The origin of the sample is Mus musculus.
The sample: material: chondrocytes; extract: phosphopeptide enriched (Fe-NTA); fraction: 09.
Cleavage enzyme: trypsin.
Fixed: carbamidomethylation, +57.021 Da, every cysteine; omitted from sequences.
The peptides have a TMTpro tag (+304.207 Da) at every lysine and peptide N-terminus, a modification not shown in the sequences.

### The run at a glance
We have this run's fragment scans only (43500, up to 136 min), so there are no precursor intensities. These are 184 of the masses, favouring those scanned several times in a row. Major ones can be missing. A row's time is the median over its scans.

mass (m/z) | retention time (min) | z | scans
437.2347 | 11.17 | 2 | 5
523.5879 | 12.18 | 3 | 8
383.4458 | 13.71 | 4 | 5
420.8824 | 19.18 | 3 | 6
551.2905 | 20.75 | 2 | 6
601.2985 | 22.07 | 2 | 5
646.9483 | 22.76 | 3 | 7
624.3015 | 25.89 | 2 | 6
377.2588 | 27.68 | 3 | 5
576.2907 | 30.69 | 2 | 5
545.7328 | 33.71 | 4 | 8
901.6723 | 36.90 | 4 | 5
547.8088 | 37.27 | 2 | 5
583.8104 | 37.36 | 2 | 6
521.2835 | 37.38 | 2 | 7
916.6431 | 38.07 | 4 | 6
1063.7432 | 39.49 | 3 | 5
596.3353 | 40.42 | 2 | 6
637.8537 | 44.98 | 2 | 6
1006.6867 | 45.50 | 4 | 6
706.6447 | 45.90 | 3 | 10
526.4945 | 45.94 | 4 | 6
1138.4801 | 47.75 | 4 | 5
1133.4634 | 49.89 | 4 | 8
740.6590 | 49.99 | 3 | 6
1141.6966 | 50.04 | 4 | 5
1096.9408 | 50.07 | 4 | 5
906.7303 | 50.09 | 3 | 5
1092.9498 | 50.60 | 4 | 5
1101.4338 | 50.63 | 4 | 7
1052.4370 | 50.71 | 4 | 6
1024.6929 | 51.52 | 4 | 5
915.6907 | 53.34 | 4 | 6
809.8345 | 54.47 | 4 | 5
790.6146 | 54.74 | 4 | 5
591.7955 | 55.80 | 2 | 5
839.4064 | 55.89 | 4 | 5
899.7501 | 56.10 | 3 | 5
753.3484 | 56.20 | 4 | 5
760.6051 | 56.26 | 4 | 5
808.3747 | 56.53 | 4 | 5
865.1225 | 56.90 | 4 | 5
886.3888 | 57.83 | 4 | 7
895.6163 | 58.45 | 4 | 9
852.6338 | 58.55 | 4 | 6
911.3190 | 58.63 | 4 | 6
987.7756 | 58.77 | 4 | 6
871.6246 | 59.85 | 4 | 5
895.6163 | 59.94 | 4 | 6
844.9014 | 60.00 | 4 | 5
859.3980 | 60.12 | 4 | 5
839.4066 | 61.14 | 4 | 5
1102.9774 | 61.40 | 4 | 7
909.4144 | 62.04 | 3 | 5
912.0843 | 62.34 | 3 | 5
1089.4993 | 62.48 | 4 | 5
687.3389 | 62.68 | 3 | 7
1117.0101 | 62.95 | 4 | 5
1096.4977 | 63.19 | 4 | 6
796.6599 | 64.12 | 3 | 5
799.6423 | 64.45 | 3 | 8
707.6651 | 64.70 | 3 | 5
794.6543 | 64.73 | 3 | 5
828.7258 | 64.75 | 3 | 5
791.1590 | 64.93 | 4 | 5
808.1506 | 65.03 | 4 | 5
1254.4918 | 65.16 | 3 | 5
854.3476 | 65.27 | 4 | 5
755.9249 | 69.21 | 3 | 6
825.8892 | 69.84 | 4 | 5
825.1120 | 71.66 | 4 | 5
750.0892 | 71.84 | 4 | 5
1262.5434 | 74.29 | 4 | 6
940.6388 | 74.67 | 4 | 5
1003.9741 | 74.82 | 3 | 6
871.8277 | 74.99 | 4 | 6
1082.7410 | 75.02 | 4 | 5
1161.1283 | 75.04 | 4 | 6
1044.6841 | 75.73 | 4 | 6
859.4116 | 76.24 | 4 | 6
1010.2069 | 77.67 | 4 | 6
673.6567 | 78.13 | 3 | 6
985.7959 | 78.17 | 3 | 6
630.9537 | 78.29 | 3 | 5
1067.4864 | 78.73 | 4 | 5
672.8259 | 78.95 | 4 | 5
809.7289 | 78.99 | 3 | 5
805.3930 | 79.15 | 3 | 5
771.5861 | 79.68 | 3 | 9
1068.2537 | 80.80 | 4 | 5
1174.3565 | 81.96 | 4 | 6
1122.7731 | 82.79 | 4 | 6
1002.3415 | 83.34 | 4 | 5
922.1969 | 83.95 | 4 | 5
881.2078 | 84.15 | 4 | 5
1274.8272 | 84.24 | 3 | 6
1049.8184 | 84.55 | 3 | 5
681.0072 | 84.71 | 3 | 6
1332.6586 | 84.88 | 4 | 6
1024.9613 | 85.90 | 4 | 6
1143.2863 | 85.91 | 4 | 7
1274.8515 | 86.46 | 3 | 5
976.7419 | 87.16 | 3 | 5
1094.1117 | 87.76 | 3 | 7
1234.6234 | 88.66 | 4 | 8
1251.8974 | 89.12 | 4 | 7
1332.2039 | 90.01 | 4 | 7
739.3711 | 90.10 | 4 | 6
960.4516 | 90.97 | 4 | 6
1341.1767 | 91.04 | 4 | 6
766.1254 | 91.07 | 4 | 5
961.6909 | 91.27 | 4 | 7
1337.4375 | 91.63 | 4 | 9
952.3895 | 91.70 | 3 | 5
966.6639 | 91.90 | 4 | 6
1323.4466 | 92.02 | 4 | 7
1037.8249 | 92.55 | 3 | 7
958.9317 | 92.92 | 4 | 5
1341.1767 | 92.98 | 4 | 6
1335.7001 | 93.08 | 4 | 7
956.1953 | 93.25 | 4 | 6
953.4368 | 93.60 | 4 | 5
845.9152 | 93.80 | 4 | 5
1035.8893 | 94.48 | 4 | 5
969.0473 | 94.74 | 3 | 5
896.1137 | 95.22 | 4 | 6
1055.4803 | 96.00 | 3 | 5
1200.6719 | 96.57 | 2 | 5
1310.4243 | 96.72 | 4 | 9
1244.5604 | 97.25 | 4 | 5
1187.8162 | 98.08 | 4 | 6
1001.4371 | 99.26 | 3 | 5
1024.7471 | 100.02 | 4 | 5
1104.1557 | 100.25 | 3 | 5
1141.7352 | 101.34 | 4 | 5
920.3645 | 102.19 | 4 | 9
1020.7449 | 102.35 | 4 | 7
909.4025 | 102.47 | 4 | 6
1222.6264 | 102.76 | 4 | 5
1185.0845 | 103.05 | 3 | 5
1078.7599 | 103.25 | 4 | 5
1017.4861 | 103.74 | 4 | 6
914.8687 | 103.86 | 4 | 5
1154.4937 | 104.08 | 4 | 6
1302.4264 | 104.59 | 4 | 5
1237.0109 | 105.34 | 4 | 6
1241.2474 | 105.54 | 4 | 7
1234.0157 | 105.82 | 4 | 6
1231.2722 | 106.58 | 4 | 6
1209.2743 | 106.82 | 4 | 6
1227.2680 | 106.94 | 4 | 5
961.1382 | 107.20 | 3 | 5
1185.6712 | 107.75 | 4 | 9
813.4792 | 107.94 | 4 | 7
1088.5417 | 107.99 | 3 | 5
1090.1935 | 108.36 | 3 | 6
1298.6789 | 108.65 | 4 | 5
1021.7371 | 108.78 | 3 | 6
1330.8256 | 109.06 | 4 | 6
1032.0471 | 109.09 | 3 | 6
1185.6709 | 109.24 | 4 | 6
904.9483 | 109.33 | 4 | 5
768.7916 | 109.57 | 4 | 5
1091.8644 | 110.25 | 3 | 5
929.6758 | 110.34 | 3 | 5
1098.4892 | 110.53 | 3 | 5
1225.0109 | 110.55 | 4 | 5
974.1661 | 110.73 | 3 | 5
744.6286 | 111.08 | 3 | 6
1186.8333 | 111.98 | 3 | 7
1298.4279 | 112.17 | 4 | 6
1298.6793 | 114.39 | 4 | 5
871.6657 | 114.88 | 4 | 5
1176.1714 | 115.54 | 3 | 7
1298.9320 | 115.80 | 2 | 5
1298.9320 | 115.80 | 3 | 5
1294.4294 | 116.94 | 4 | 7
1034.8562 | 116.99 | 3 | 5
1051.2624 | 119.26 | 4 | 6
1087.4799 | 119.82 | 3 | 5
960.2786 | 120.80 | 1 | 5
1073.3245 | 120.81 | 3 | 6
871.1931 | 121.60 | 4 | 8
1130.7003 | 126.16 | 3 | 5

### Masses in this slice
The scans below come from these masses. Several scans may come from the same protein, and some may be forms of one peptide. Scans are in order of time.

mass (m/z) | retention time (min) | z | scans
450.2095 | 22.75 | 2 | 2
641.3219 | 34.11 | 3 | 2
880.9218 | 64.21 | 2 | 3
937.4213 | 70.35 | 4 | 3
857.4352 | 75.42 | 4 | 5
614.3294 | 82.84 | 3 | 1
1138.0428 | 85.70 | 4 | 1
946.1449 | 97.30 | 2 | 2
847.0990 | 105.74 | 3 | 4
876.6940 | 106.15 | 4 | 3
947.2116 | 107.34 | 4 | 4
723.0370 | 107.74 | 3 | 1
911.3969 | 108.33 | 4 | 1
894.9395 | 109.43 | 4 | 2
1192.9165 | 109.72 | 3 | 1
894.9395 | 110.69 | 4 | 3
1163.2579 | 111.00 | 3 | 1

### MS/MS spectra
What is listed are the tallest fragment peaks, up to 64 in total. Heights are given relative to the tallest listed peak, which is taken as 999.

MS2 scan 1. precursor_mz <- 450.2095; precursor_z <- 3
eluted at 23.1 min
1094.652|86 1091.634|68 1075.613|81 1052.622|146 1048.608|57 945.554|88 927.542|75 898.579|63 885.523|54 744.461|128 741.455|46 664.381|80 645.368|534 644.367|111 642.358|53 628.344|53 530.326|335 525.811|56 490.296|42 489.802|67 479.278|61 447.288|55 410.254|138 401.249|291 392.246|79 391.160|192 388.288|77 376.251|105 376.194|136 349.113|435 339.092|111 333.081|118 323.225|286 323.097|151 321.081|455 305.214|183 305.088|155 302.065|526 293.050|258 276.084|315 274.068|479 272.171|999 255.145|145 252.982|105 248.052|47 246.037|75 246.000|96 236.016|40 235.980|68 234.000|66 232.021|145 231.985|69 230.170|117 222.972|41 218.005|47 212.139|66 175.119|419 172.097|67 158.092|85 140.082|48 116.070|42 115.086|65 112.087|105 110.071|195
Interpretation: none found

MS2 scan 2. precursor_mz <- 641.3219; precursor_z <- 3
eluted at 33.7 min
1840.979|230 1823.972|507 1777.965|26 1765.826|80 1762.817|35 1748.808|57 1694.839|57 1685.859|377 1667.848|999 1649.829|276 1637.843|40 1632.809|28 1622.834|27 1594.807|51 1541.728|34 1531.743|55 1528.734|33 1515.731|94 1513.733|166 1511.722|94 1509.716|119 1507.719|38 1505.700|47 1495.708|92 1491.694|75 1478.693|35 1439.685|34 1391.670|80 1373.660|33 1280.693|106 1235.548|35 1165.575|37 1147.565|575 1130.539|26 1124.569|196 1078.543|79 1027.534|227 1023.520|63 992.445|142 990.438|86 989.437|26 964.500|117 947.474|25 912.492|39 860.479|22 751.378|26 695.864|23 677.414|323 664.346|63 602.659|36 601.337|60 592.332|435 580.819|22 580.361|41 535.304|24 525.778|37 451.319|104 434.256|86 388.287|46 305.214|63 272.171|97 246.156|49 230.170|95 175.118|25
Interpretation: ETESGRNS[Phospho]PEK
ID confidence: 99%
Also possible: nothing close
Protein: TBC1 domain family member 8B (Tbc1d8b, A3KGB4)
Ions assigned: y1 451.319; y2 580.361; y3 677.414; b1 434.256; b2 535.304; b3 664.346; b4 751.378; b6 964.500; b7 1078.543; y5-H3PO4 860.479; y8-H3PO4^2+ 580.819; y10-H3PO4^2+ 695.864; b6-NH3 947.474; b8-H3PO4 1147.565; b10-H3PO4 1373.660; cleaved tag 305.214

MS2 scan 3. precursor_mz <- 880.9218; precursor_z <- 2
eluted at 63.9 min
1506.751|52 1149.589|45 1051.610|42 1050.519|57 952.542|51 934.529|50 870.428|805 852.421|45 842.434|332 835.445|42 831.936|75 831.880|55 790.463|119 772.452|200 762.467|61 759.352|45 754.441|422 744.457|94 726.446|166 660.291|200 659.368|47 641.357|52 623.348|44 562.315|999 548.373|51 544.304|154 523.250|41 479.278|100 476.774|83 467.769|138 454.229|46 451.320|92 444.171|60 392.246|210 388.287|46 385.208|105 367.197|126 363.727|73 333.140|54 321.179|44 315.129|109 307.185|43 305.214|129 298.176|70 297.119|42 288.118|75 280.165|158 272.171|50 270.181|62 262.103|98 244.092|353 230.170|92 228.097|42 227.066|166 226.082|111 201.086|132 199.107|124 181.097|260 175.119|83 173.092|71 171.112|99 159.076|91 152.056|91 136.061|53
Interpretation: SST[Phospho]PLPTVSSSAEN
ID confidence: 90%
Also possible: nothing close
Protein: Lamina-associated polypeptide 2, isoforms alpha/zeta (Tmpo, Q61033)
Ions assigned: y2 262.103; y3 333.140; b1 392.246; b2 479.278; b3 660.291; b5 870.428; y2-H2O 244.092; y3-H2O 315.129; b3-H3PO4 562.315; b4-H3PO4 659.368; b5-H3PO4 772.452; b5-H2O 852.421; b7-H2O 1050.519; b8-H2O 1149.589; a5 842.434; parent-H3PO4^2+ 831.936; internal SA 159.076; internal PT-CO 171.112; internal AE-CO 173.092; internal PT-H2O 181.097; internal PT 199.107; internal AE 201.086; internal PTV-H2O 280.165; internal SAE 288.118; internal PTV 298.176; internal PTVS 385.208; cleaved tag 305.214

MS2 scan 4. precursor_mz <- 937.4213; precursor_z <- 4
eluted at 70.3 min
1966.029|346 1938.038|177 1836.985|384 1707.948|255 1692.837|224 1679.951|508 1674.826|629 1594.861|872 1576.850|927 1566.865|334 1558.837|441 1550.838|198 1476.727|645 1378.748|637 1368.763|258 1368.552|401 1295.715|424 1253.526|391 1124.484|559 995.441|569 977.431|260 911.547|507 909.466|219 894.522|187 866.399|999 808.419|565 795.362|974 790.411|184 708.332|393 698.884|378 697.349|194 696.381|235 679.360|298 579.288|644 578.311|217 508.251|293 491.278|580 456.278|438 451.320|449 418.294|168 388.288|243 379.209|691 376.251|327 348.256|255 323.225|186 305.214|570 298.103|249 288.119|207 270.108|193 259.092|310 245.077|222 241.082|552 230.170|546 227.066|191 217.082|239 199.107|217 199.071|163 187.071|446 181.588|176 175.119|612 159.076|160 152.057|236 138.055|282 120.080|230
Interpretation: RRPGAS[Phospho]PTGETPTIEEGEEDEEEASEAEGFR
ID confidence: 99%
Also possible: nothing close
Protein: Anion exchange protein 2 (Slc4a2, P13808)
Ions assigned: y1 175.119; y3 379.209; y4 508.251; y5 579.288; y6 708.332; y7 795.362; y8 866.399; y9 995.441; y10 1124.484; y11 1253.526; y12 1368.552; b10^2+ 697.349; b13 1692.837; y9-H2O 977.431; b6-H3PO4 911.547; b6-H3PO4^2+ 456.278; b10-H3PO4 1295.715; b11-H2O 1476.727; b11-H3PO4^2+ 698.884; b13-H3PO4 1594.861; b13-H2O 1674.826; b14-H3PO4 1707.948; b15-H3PO4 1836.985; b16-H3PO4 1966.029; internal TG 159.076; internal GE 187.071; internal SE-H2O 199.071; internal PT 199.107; internal SE 217.082; internal ED-H2O 227.066; internal EE-H2O 241.082; internal ED 245.077; internal EE 259.092; internal TGE-H2O 270.108; internal TGE 288.119; Imm-F 120.080; cleaved tag 305.214

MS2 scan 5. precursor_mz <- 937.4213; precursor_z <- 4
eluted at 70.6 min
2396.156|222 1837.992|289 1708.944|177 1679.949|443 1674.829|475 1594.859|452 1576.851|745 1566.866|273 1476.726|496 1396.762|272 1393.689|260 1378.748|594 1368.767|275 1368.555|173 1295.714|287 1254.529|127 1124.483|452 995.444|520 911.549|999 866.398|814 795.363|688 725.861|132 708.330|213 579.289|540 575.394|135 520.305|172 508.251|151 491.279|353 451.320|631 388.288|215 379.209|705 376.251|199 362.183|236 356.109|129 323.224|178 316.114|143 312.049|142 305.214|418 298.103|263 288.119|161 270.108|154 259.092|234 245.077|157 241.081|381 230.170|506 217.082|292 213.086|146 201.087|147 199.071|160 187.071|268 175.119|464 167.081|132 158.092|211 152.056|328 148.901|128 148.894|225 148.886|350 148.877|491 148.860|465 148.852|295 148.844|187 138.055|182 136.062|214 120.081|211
The same precursor as scan 4 and at about the same time. Recurring here: scan 4's y4, y5, y6, y7, y8, y9, y10 and y12.
Interpretation: RRPGAS[Phospho]PTGETPTIEEGEEDEEEASEAEGFR
ID confidence: 95%
Also possible: nothing close
Protein: Anion exchange protein 2 (Slc4a2, P13808)
Ions assigned: y1 175.119; y3 379.209; y4 508.251; y5 579.289; y6 708.330; y7 795.363; y8 866.398; y9 995.444; y10 1124.483; y12 1368.555; b10 1393.689; y1-NH3 158.092; y3-NH3 362.183; b6-H3PO4 911.549; b10-H3PO4 1295.714; b11-H3PO4 1396.762; b11-H2O 1476.726; b13-H3PO4 1594.859; b13-H2O 1674.829; b20-H3PO4 2396.156; internal GE 187.071; internal SE-H2O 199.071; internal EA 201.087; internal SE 217.082; internal EE-H2O 241.081; internal ED 245.077; internal EE 259.092; internal TGE-H2O 270.108; internal TGE 288.119; internal EEG-H2O 298.103; internal EEG 316.114; Imm-F 120.081; cleaved tag 305.214

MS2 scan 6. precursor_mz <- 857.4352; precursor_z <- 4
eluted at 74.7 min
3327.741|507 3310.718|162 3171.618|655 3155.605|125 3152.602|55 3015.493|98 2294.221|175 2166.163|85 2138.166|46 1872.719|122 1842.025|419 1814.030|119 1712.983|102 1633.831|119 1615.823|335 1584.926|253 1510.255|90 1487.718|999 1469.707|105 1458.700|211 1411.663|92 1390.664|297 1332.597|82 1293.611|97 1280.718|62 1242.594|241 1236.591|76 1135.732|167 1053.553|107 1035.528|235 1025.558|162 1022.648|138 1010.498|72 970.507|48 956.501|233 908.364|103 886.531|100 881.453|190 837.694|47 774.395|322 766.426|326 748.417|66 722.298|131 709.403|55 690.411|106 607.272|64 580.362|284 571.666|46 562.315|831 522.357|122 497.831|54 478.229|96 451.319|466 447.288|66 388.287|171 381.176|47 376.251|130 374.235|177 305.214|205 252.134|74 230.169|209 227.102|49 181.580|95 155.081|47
Interpretation: AADPDLS[Phospho]PVKQEPPGPEEDGEEK
ID confidence: 99%
Also possible: nothing close
Protein: Methyl-CpG-binding domain protein 1 (Mbd1, Q9Z2E2)
Ions assigned: y1 451.319; y2 580.362; y3 709.403; y4 766.426; y5 881.453; y6 1010.498; y8 1236.591; y9 1293.611; y10 1390.664; y11 1487.718; b1 376.251; b2 447.288; b3 562.315; b5 774.395; b12^2+ 970.507; y4-H2O 748.417; y11-H2O 1469.707; b7-H3PO4 956.501; b8-H3PO4 1053.553; b10-H3PO4 1584.926; b11-H3PO4 1712.983; b12-H3PO4 1842.025; internal PG 155.081; internal EP 227.102; internal PPG 252.134; internal EPPG 381.176; internal PPGPE 478.229; internal PPGPEE 607.272; internal KQE 690.411; internal PVKQE 886.531; cleaved tag 305.214

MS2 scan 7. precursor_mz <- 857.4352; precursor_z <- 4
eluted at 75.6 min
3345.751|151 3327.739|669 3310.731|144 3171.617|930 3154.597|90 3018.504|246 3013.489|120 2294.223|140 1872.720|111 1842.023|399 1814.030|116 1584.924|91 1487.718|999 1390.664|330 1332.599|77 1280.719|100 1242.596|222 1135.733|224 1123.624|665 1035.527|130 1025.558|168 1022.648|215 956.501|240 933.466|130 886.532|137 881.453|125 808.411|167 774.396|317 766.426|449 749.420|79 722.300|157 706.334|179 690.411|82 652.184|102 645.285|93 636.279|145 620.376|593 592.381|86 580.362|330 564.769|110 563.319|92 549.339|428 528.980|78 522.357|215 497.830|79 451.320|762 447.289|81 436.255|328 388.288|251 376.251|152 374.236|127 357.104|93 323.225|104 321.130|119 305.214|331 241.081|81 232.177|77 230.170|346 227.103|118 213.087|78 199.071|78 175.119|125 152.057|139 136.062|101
The same precursor as scan 6. The peaks in common include scan 6's b2, b5, y1, y2, y4, y5, y10 and y11.
Interpretation: AADPDLS[Phospho]PVKQEPPGPEEDGEEK
ID confidence: 99%
Also possible: nothing close
Protein: Methyl-CpG-binding domain protein 1 (Mbd1, Q9Z2E2)
Ions assigned: y1 451.320; y2 580.362; y4 766.426; y5 881.453; y10 1390.664; y11 1487.718; b1 376.251; b2 447.289; b5 774.396; b7-H3PO4 956.501; b10-H3PO4 1584.924; b12-H3PO4 1842.023; internal KQE 690.411; internal PVKQE 886.532; cleaved tag 305.214

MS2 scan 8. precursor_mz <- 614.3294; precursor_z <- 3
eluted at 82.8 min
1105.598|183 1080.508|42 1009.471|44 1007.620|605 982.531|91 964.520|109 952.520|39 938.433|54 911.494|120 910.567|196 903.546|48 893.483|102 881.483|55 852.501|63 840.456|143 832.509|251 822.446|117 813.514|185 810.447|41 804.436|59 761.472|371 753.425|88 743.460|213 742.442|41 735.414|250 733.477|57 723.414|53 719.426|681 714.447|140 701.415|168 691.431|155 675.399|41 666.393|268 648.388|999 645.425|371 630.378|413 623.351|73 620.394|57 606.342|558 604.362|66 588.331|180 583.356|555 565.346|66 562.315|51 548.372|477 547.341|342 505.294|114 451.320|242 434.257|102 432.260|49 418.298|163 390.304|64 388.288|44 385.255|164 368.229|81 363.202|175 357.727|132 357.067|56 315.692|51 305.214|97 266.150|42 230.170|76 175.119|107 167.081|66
Interpretation: IETIAASST[Phospho]PTPIR
ID confidence: 90%
Also possible: IETIAASS[Phospho]TPTPIR (confidence 5%)
These differ only in where the modification sits.
Protein: Arf-GAP with GTPase, ANK repeat and PH domain-containing protein 3 (Agap3, Q8VHH5)
Ions assigned for the first candidate: y1 175.119; y3 385.255; y5 583.356; y8 938.433; y9 1009.471; y10 1080.508; b1 418.298; b2 547.341; b3 648.388; b4 761.472; b5 832.509; b6 903.546; y3-NH3 368.229; y5-H2O 565.346; y6-H3PO4 666.393; y7-H3PO4 753.425; y8-H3PO4 840.456; y9-H3PO4 911.494; y10-H3PO4 982.531; b3-H2O 630.378; b4-H2O 743.460; a1 390.304; a3 620.394; a4 733.477; cleaved tag 305.214

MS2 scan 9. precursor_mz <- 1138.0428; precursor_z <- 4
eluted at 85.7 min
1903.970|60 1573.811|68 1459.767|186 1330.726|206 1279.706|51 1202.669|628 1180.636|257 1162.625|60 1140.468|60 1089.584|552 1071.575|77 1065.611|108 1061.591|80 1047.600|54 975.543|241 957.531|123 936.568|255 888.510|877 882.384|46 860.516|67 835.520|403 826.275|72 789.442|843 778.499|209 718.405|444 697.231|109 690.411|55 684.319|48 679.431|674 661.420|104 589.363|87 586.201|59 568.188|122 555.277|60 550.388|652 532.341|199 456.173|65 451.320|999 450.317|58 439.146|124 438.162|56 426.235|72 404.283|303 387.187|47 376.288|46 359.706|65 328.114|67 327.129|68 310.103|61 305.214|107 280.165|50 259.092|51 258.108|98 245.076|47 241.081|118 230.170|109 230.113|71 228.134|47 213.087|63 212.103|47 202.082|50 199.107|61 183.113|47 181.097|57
Interpretation: VQGEAVSNIQENTQTPTVQEES[Phospho]EEEEVDETGVEVK
ID confidence: 50%
Also possible: VQGEAVSNIQENTQTPT[Phospho]VQEESEEEEVDETGVEVK (confidence 30%); VQGEAVSNIQENTQT[Phospho]PTVQEESEEEEVDETGVEVK (confidence 15%)
These differ only in where the modification sits.
Protein: Nascent polypeptide-associated complex subunit alpha (Naca, Q60817)
Ions assigned for the first candidate: y1 451.320; y2 550.388; y3 679.431; y4 778.499; y5 835.520; y6 936.568; y7 1065.611; y8 1180.636; y9 1279.706; b1 404.283; b2 532.341; b3 589.363; b4 718.405; b5 789.442; b6 888.510; b7 975.543; b8 1089.584; b9 1202.669; b10 1330.726; b11 1459.767; b12 1573.811; b15 1903.970; y3-H2O 661.420; y7-H2O 1047.600; y8-H2O 1162.625; b7-H2O 957.531; b8-H2O 1071.575; a1 376.288; a4 690.411; a6 860.516; a8 1061.591; internal TP-H2O 181.097; internal TP 199.107; internal SN 202.082; internal TQ-H2O 212.103; internal NI 228.134; internal TQ 230.113; internal EE-H2O 241.081; internal DE 245.076; internal QE 258.108; internal EE 259.092; internal EAVS 387.187; internal PTVQ 426.235; internal PTVQE 555.277; internal PTVQEE 684.319; cleaved tag 305.214

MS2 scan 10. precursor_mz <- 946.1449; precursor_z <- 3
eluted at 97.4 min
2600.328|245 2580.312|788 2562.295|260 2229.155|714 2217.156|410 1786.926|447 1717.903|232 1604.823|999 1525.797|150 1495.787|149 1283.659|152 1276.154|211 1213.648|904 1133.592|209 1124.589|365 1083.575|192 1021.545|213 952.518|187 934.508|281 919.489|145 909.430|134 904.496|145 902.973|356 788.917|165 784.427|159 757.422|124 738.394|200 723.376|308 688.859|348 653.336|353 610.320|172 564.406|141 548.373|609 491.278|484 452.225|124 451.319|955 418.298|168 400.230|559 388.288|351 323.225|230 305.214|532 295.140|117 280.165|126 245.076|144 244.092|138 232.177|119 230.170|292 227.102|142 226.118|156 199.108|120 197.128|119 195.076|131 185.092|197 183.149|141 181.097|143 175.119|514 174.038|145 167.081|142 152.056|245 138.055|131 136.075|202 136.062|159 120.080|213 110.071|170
Interpretation: ADGPRPSLDYVELSPLAPSS[Phospho]PQR
ID confidence: 80%
Also possible: ADGPRPSLDYVELSPLAPS[Phospho]SPQR (confidence 10%)
These differ only in where the modification sits.
Protein: TRIO and F-actin binding protein (Triobp, A0A2U3TZ82)
Ions assigned for the first candidate: y1 175.119; y3 400.230; b2 491.278; b9 1213.648; b10^2+ 688.859; b11^2+ 738.394; b12 1604.823; b13 1717.903; b14^2+ 902.973; y6-H3PO4 653.336; y9-H3PO4 934.508; y10-H3PO4 1021.545; y14-H3PO4 1525.797; y21-H3PO4^2+ 1124.589; b5-NH3 784.427; b14-H2O 1786.926; b18-NH3^2+ 1083.575; Imm-Y 136.075; cleaved tag 305.214

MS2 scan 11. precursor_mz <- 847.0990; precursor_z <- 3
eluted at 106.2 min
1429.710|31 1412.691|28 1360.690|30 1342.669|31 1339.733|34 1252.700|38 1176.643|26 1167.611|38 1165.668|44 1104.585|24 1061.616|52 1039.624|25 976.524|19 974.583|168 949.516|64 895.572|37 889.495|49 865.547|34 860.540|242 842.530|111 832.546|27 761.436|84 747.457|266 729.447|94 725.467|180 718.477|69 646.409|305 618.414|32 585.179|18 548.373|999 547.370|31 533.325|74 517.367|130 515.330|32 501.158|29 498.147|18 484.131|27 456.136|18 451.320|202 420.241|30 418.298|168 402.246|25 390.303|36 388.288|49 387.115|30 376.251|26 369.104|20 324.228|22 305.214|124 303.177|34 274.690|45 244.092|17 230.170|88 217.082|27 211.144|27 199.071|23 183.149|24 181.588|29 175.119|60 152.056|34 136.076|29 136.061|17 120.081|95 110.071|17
Interpretation: IVETINSDS[Phospho]DSEFGIPK
ID confidence: 65%
Also possible: IVETINSDSDS[Phospho]EFGIPK (confidence 30%)
These differ only in where the modification sits.
Protein: DNA topoisomerase 2-beta (Top2b, Q64511)
Ions assigned for the first candidate: y1 451.320; y2 548.373; y2^2+ 274.690; y4 718.477; y5 865.547; b1 418.298; b2 517.367; b3 646.409; b4 747.457; b5 860.540; b6 974.583; b7 1061.616; b8 1176.643; b4-H2O 729.447; b5-H2O 842.530; b10-H3PO4 1360.690; a1 390.303; a3 618.414; a5 832.546; internal IP-CO 183.149; internal SE-H2O 199.071; internal IP 211.144; internal SE 217.082; Imm-F 120.081; cleaved tag 305.214

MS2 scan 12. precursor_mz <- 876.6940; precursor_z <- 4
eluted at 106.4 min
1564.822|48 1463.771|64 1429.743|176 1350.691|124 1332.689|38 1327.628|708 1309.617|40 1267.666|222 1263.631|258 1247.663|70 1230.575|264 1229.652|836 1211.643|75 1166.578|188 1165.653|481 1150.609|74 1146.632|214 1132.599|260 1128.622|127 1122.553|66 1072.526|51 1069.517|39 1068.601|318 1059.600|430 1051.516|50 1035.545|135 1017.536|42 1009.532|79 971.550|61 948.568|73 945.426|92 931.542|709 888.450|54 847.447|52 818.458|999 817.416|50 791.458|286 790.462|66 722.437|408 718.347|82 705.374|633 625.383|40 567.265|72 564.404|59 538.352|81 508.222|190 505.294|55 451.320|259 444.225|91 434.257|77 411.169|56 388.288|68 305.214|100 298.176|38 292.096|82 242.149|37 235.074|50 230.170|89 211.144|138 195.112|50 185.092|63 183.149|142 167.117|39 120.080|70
Interpretation: EAEALLQSM[Oxidation]GLTTDSPIVPPPM[Oxidation]S[Phospho]PSSK
ID confidence: 99%
Also possible: nothing close
Protein: Cytoplasmic dynein 1 intermediate chain 2 (Dync1i2, O88487)
Ions assigned: y1 451.320; y2 538.352; y3 625.383; y4 722.437; y7^2+ 567.265; y8 1230.575; y9 1327.628; b1 434.257; b2 505.294; b4 705.374; b5 818.458; b6 931.542; b7 1059.600; b8 1146.632; b10 1350.691; b11 1463.771; b12 1564.822; y5-H3PO4 791.458; y7-H3PO4 1035.545; y8-H3PO4 1132.599; y8-CH4SO 1166.578; y9-H3PO4 1229.652; y9-CH4SO 1263.631; y9-H2O 1309.617; b8-H2O 1128.622; b10-H2O 1332.689; a5 790.462; internal PP-CO 167.117; internal PI-CO 183.149; internal SP 185.092; internal PP 195.112; internal PI 211.144; internal SM[Oxidation] 235.074; internal LQ 242.149; internal SM[Oxidation]G 292.096; internal SPI 298.176; cleaved tag 305.214

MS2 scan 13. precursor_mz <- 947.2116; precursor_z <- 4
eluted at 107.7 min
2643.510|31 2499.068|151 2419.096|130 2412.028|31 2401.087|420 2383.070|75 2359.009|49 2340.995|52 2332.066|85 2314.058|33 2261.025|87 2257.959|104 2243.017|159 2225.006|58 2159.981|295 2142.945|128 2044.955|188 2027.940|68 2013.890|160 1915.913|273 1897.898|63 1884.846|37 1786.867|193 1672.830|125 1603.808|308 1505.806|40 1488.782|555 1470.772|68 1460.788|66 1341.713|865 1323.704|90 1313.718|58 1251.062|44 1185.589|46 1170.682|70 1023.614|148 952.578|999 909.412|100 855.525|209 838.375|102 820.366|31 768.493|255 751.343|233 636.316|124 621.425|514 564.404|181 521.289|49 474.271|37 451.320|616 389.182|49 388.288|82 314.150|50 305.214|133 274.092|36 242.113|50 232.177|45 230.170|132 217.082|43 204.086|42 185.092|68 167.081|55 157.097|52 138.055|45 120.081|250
Interpretation: SEDDSAKFDS[Phospho]NEEDTASVFAPSFGLK
ID confidence: 99%
Also possible: nothing close
Protein: DNA topoisomerase 2-beta (Top2b, Q64511)
Ions assigned: y1 451.320; y2 564.404; y3 621.425; y4 768.493; y5 855.525; y6 952.578; y7 1023.614; y8 1170.682; b2 521.289; b3 636.316; b4 751.343; b5 838.375; b6 909.412; b7 1341.713; b8 1488.782; b9 1603.808; b11 1884.846; b12 2013.890; b13 2142.945; b14 2257.959; b15 2359.009; b5-H2O 820.366; b7-H2O 1323.704; b8-H2O 1470.772; b10-H3PO4 1672.830; b11-H3PO4 1786.867; b12-H3PO4 1915.913; b13-H3PO4 2044.955; b14-H3PO4 2159.981; b15-H3PO4 2261.025; b15-H2O 2340.995; b16-H3PO4 2332.066; b16-H2O 2412.028; b17-H3PO4 2419.096; b17-H2O 2499.068; a7 1313.718; a8 1460.788; internal PS-CO 157.097; internal PS-H2O 167.081; internal PS 185.092; internal DT 217.082; internal PSFG 389.182; Imm-F 120.081; cleaved tag 305.214

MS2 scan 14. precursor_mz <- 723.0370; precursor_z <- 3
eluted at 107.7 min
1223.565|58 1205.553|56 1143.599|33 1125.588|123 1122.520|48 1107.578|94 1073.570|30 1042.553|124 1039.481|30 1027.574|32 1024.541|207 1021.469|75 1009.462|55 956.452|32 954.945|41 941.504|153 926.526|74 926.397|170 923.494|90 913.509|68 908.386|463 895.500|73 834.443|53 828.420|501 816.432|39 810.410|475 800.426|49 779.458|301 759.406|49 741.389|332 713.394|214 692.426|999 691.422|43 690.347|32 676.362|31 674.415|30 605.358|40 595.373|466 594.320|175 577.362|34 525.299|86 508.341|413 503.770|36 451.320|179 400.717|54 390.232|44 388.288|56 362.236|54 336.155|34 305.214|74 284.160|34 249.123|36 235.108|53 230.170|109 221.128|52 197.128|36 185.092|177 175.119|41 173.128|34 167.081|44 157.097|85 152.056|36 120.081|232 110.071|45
Interpretation: GYS[Phospho]FSLTTFSPSGK
ID confidence: 98%
Also possible: nothing close
Protein: Proteasome subunit alpha type-2 (Psma2, P49722)
Ions assigned: y1 451.320; y2 508.341; y3 595.373; y4 692.426; y5 779.458; y5^2+ 390.232; y6 926.526; y7 1027.574; b1 362.236; b2 525.299; b5 926.397; b6 1039.481; y3-H2O 577.362; y4-H2O 674.415; b3-H3PO4 594.320; b4-H3PO4 741.389; b5-H3PO4 828.420; b5-H2O 908.386; b6-H3PO4 941.504; b6-H2O 1021.469; b7-H3PO4 1042.553; b7-H2O 1122.520; b8-H3PO4 1143.599; b8-H2O 1223.565; internal SP-CO 157.097; internal SP-H2O 167.081; internal SP 185.092; internal TF-CO 221.128; internal FS 235.108; internal TF 249.123; internal TFS 336.155; Imm-F 120.081; cleaved tag 305.214

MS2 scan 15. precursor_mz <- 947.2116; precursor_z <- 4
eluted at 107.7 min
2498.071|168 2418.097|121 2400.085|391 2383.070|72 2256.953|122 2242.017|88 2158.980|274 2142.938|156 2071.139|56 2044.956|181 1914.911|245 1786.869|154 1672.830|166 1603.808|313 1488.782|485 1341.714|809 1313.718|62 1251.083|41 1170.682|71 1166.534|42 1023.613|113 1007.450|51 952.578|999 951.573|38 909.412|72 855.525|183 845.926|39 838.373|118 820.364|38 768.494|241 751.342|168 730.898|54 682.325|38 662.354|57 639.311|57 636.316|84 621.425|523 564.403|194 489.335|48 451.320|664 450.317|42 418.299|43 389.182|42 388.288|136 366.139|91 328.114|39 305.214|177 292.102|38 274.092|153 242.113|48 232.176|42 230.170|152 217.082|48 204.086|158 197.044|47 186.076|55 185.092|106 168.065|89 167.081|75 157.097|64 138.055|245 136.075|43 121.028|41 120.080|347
Same precursor as scan 13 and at about the same time. Recurring here: that scan's y1, y2, y3, y4, y5, y6, y7 and y8.
Interpretation: SEDDSAKFDS[Phospho]NEEDTASVFAPSFGLK
ID confidence: 90%
Also possible: SEDDSAKFDSNEEDT[Phospho]ASVFAPSFGLK (confidence 5%)
These differ only in where the modification sits.
Protein: DNA topoisomerase 2-beta (Top2b, Q64511)
Ions assigned for the first candidate: y1 451.320; y2 564.403; y3 621.425; y4 768.494; y5 855.525; y6 952.578; y7 1023.613; y8 1170.682; b3 636.316; b4 751.342; b5 838.373; b6 909.412; b7 1341.714; b8 1488.782; b9 1603.808; b12^2+ 1007.450; b13 2142.938; b5-H2O 820.364; b7-H2O^2+ 662.354; b10-H3PO4 1672.830; b11-H3PO4 1786.869; b13-H3PO4 2044.956; b16-H3PO4^2+ 1166.534; a7 1313.718; internal PS-CO 157.097; internal PS-H2O 167.081; internal PS 185.092; internal DT 217.082; internal PSFG 389.182; Imm-F 120.080; cleaved tag 305.214

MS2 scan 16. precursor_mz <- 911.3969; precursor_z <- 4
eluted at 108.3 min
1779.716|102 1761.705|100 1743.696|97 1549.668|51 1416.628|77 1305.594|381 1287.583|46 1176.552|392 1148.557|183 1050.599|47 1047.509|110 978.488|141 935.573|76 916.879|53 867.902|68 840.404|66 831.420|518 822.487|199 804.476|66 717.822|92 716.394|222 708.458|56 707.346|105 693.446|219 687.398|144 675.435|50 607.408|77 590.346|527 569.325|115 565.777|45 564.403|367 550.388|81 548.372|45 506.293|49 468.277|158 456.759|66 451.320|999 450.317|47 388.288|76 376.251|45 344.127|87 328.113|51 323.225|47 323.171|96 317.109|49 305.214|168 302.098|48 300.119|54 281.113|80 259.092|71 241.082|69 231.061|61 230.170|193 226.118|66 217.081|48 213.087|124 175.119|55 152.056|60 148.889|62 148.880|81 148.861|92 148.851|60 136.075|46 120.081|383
Interpretation: YTFDFS[Phospho]EEEDDDAAAADDSNDLEELK
ID confidence: 99%
Also possible: nothing close
Protein: DNA topoisomerase 2-beta (Top2b, Q64511)
Ions assigned: y1 451.320; y2 564.403; y3 693.446; y4 822.487; y5 935.573; y6 1050.599; b1 468.277; b2 569.325; b3 716.394; b4 831.420; b5 978.488; y3-H2O 675.435; y4-H2O 804.476; b6-H3PO4 1047.509; b7-H3PO4 1176.552; b8-H3PO4 1305.594; b10-H3PO4 1549.668; b12-H3PO4 1779.716; internal DD 231.061; internal EE-H2O 241.082; internal EE 259.092; internal DDA 302.098; internal DSN 317.109; Imm-F 120.081; Imm-Y 136.075; cleaved tag 305.214

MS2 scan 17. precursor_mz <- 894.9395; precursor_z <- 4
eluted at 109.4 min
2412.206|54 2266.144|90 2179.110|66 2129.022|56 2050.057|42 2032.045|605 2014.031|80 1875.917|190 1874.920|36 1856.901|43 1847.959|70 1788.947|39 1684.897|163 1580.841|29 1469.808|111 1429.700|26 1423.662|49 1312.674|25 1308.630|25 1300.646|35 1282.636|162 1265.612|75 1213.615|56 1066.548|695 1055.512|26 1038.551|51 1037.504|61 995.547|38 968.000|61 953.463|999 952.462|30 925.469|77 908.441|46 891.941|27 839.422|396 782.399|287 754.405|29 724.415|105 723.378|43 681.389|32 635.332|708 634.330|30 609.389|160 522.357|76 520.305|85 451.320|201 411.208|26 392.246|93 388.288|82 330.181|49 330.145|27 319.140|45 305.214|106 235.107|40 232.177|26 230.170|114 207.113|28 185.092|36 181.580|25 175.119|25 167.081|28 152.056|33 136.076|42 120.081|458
Interpretation: SQDFGNLFSFPSYSQKS[Phospho]EDDSAK
ID confidence: 55%
Also possible: SQDFGNLFSFPSYS[Phospho]QKSEDDSAK (confidence 40%)
These differ only in where the modification sits.
Protein: DNA topoisomerase 2-beta (Top2b, Q64511)
Ions assigned for the first candidate: y1 451.320; y2 522.357; y3 609.389; y4 724.415; y10^2+ 891.941; b1 392.246; b2 520.305; b3 635.332; b4 782.399; b5 839.422; b6 953.463; b7 1066.548; b8 1213.615; b9 1300.646; y7-H3PO4 1037.504; y8-H3PO4 1469.808; y10-H3PO4 1684.897; y11-H3PO4 1847.959; y12-H3PO4^2+ 968.000; y13-H3PO4 2032.045; y14-H3PO4 2179.110; y15-H3PO4 2266.144; b9-H2O 1282.636; b10-H2O 1429.700; a4 754.405; a6 925.469; a7 1038.551; internal PS-H2O 167.081; internal PS 185.092; internal FS-CO 207.113; internal FS 235.107; internal FGN 319.140; internal PSYSQK 995.547; Imm-F 120.081; Imm-Y 136.076; cleaved tag 305.214

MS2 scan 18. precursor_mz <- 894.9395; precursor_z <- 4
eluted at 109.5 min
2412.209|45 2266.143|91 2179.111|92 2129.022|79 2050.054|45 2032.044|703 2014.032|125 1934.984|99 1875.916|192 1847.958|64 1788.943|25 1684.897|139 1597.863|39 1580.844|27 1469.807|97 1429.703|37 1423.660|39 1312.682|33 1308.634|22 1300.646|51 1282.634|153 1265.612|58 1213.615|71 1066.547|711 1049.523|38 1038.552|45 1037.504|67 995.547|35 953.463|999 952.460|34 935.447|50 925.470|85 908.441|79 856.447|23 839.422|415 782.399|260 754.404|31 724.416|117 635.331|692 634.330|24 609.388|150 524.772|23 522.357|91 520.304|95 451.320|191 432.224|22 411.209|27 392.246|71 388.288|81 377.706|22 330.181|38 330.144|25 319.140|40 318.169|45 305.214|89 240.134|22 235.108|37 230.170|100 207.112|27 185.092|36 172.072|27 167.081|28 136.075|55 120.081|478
Interpretation: SQDFGNLFSFPSYSQKS[Phospho]EDDSAK
ID confidence: 98%
Also possible: nothing close
Protein: DNA topoisomerase 2-beta (Top2b, Q64511)
Ions assigned: y1 451.320; y2 522.357; y3 609.388; y4 724.416; b1 392.246; b2 520.304; b3 635.331; b4 782.399; b5 839.422; b6 953.463; b7 1066.547; b8 1213.615; b9 1300.646; y7-H3PO4 1037.504; y8-H3PO4 1469.807; y9-H3PO4 1597.863; y10-H3PO4 1684.897; y11-H3PO4 1847.958; y12-H3PO4 1934.984; y13-H3PO4 2032.044; y14-H3PO4 2179.111; y15-H3PO4 2266.143; b6-H2O 935.447; b7-NH3 1049.523; b9-H2O 1282.634; b10-H2O 1429.703; a4 754.404; a6 925.470; a7 1038.552; internal PS-H2O 167.081; internal GN 172.072; internal PS 185.092; internal FS-CO 207.112; internal FS 235.108; internal FGN 319.140; internal FGNL 432.224; internal PSYSQK 995.547; Imm-F 120.081; Imm-Y 136.075; cleaved tag 305.214

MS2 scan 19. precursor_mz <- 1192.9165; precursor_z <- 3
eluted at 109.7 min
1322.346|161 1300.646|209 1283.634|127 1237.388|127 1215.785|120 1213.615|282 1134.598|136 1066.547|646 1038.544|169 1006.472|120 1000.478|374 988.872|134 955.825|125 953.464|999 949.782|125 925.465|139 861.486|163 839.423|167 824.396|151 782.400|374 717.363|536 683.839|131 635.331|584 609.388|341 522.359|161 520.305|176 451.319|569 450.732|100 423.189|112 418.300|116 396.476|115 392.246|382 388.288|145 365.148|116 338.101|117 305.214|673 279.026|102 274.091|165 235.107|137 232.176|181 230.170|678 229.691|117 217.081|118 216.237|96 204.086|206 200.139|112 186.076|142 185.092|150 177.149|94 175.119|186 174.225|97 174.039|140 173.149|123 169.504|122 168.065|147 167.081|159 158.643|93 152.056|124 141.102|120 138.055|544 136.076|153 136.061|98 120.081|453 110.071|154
Interpretation: SQDFGNLFSFPSYSQKS[Phospho]EDDSAK
ID confidence: 35%
Also possible: SQDFGNLFSFPS[Phospho]YSQKSEDDSAK (confidence 25%); SQDFGNLFSFPSYS[Phospho]QKSEDDSAK (confidence 25%); SQDFGNLFSFPSY[Phospho]SQKSEDDSAK (confidence 10%)
These differ only in where the modification sits.
Protein: DNA topoisomerase 2-beta (Top2b, Q64511)
Ions assigned for the first candidate: y1 451.319; y2 522.359; y3 609.388; b1 392.246; b2 520.305; b3 635.331; b4 782.400; b5 839.423; b6 953.464; b7 1066.547; b8 1213.615; b9 1300.646; a6 925.465; Imm-F 120.081; Imm-Y 136.076; cleaved tag 305.214

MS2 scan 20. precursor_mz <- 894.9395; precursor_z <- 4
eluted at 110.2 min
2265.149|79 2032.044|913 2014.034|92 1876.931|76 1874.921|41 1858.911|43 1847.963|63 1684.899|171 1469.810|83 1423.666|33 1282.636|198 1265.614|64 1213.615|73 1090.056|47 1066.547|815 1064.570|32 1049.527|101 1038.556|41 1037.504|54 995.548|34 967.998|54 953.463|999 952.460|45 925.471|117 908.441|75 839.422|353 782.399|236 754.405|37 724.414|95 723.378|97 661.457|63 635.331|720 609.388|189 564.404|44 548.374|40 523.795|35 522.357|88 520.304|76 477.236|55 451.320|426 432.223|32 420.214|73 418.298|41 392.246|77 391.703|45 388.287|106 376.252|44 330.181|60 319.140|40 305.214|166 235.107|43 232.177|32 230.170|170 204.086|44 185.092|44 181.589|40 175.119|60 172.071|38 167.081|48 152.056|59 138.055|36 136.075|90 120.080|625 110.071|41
The same precursor as scan 18. The peaks in common include scan 18's b5, b6, b7, b8, y1, y2, y3 and y4.
Interpretation: SQDFGNLFSFPSYSQKS[Phospho]EDDSAK
ID confidence: 95%
Also possible: nothing close
Protein: DNA topoisomerase 2-beta (Top2b, Q64511)
Ions assigned: y1 451.320; y2 522.357; y3 609.388; y4 724.414; b1 392.246; b2 520.304; b3 635.331; b4 782.399; b5 839.422; b6 953.463; b7 1066.547; b8 1213.615; y7-H3PO4 1037.504; y8-H3PO4 1469.810; y10-H3PO4 1684.899; y11-H3PO4 1847.963; y12-H3PO4^2+ 967.998; y13-H3PO4 2032.044; y14-H3PO4^2+ 1090.056; b7-NH3 1049.527; b9-H2O 1282.636; a4 754.405; a6 925.471; a7 1038.556; internal PS-H2O 167.081; internal GN 172.071; internal PS 185.092; internal FS 235.107; internal FGN 319.140; internal FGNL 432.223; internal PSYSQK 995.548; Imm-F 120.080; Imm-Y 136.075; cleaved tag 305.214

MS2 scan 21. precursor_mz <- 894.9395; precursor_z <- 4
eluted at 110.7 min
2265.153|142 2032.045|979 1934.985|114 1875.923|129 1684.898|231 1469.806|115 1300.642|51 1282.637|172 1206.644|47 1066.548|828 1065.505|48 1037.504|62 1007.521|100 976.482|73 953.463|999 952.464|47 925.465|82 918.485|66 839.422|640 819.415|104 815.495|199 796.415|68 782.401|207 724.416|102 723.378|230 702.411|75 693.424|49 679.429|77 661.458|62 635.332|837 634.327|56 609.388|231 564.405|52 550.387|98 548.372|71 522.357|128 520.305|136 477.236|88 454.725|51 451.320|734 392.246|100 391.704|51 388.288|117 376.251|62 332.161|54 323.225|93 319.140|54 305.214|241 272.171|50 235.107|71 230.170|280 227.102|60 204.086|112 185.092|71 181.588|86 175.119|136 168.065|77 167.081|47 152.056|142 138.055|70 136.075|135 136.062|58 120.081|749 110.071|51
The same precursor as scan 18. Shared peaks include scan 18's b5, b6, b7, b9, y1, y2, y3 and y4.
Interpretation: SQDFGNLFSFPSYSQKS[Phospho]EDDSAK
ID confidence: 95%
Also possible: nothing close
Protein: DNA topoisomerase 2-beta (Top2b, Q64511)
Ions assigned: y1 451.320; y2 522.357; y3 609.388; y4 724.416; y13^2+ 1065.505; b1 392.246; b2 520.305; b3 635.332; b4 782.401; b5 839.422; b6 953.463; b7 1066.548; b9 1300.642; y7-H3PO4 1037.504; y8-H3PO4 1469.806; y10-H3PO4 1684.898; y12-H3PO4 1934.985; y13-H3PO4 2032.045; b9-H2O 1282.637; a6 925.465; internal PS-H2O 167.081; internal PS 185.092; internal FS 235.107; internal FGN 319.140; internal SFP 332.161; Imm-F 120.081; Imm-Y 136.075; cleaved tag 305.214

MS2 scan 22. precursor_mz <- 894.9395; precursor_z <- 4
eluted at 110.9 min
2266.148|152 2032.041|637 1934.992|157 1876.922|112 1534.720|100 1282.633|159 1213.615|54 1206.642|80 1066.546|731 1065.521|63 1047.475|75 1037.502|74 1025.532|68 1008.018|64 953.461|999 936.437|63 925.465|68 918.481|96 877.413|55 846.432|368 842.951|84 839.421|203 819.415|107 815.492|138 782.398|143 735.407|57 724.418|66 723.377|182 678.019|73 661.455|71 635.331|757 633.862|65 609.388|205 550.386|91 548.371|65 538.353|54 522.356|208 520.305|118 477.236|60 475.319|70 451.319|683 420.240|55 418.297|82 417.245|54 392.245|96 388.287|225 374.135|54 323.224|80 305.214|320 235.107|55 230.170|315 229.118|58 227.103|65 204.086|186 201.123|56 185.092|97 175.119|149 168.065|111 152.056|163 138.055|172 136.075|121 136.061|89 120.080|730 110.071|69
The same precursor as scan 18. The peaks in common include scan 18's b5, b6, b7, b8, y1, y2, y3 and y4.
Interpretation: SQDFGNLFSFPSYSQKS[Phospho]EDDSAK
ID confidence: 95%
Also possible: nothing close
Protein: DNA topoisomerase 2-beta (Top2b, Q64511)
Ions assigned: y1 451.319; y2 522.356; y3 609.388; y4 724.418; y13^2+ 1065.521; b1 392.245; b2 520.305; b3 635.331; b4 782.398; b5 839.421; b6 953.461; b7 1066.546; b8 1213.615; y7-H3PO4 1037.502; y8-H3PO4^2+ 735.407; y10-H3PO4^2+ 842.951; y12-H3PO4 1934.992; y13-H3PO4 2032.041; y15-H3PO4 2266.148; b6-NH3 936.437; b9-H2O 1282.633; a6 925.465; internal PS 185.092; internal FS 235.107; Imm-F 120.080; Imm-Y 136.075; cleaved tag 305.214

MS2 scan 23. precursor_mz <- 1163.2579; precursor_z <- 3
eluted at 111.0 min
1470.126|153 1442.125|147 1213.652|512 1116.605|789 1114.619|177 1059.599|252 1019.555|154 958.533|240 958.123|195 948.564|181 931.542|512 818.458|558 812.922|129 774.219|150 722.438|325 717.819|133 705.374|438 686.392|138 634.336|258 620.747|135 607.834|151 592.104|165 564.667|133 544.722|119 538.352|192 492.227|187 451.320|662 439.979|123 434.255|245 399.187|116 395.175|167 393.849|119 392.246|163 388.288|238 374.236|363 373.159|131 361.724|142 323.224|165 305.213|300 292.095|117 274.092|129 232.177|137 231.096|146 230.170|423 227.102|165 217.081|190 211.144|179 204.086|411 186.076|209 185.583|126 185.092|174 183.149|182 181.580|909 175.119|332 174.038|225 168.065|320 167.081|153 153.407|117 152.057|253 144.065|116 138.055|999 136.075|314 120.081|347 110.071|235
Compared with scan 12, the neutral mass is about 16.00 Da lighter. The peaks in common include that scan's b1, b4, b5, b6, b7, y1, y2 and y4.
Interpretation: EAEALLQSM[Oxidation]GLTTDSPIVPPPMS[Phospho]PSSK
ID confidence: 90%
Also possible: nothing close
Protein: Cytoplasmic dynein 1 intermediate chain 2 (Dync1i2, O88487)
Ions assigned: y1 451.320; y2 538.352; y4 722.438; y4^2+ 361.724; b1 434.255; b3 634.336; b4 705.374; b5 818.458; b6 931.542; b7 1059.599; y7-H3PO4 1019.555; y8-H3PO4 1116.605; y9-H3PO4 1213.652; internal SM[Oxidation]G 292.095; cleaved tag 305.213

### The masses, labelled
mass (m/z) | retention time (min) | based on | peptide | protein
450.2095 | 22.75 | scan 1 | not assigned | -
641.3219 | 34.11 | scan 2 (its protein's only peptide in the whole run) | ETESGRNS[Phospho]PEK | Tbc1d8b (rests on one peptide)
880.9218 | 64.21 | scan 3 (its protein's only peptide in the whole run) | SST[Phospho]PLPTVSSSAEN | Tmpo (rests on one peptide)
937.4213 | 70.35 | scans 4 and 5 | RRPGAS[Phospho]PTGETPTIEEGEEDEEEASEAEGFR | Slc4a2
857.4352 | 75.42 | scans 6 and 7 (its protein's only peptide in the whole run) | AADPDLS[Phospho]PVKQEPPGPEEDGEEK | Mbd1 (rests on one peptide)
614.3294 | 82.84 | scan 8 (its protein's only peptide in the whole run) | IETIAASST[Phospho]PTPIR (site uncertain) | Agap3 (rests on one peptide)
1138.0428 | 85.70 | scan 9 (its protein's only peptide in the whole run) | VQGEAVSNIQENTQTPTVQEES[Phospho]EEEEVDETGVEVK (site uncertain) | Naca (rests on one peptide)
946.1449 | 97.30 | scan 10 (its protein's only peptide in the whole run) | ADGPRPSLDYVELSPLAPSS[Phospho]PQR (site uncertain) | Triobp (rests on one peptide)
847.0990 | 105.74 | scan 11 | IVETINSDS[Phospho]DSEFGIPK (site uncertain) | Top2b
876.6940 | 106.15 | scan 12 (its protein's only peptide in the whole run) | EAEALLQSM[Oxidation]GLTTDSPIVPPPM[Oxidation]S[Phospho]PSSK | Dync1i2 (rests on one peptide)
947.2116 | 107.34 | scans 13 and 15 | SEDDSAKFDS[Phospho]NEEDTASVFAPSFGLK | Top2b
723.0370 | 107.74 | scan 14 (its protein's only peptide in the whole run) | GYS[Phospho]FSLTTFSPSGK | Psma2 (rests on one peptide)
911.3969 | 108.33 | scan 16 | YTFDFS[Phospho]EEEDDDAAAADDSNDLEELK | Top2b
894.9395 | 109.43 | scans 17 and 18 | SQDFGNLFSFPSYSQKS[Phospho]EDDSAK | Top2b
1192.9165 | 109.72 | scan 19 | SQDFGNLFSFPSYSQKS[Phospho]EDDSAK (site uncertain) | Top2b
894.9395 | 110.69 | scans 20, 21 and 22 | SQDFGNLFSFPSYSQKS[Phospho]EDDSAK | Top2b
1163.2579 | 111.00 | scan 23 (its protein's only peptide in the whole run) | EAEALLQSM[Oxidation]GLTTDSPIVPPPMS[Phospho]PSSK | Dync1i2 (rests on one peptide)

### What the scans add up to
- Scans 11, 13, 15, 16, 17, 18, 19, 20, 21 and 22: 4 peptides of DNA topoisomerase 2-beta (Top2b, Q64511). These scans cover residues 1358-1383, 1428-1469 and 1503-1519 of its 1612 residues.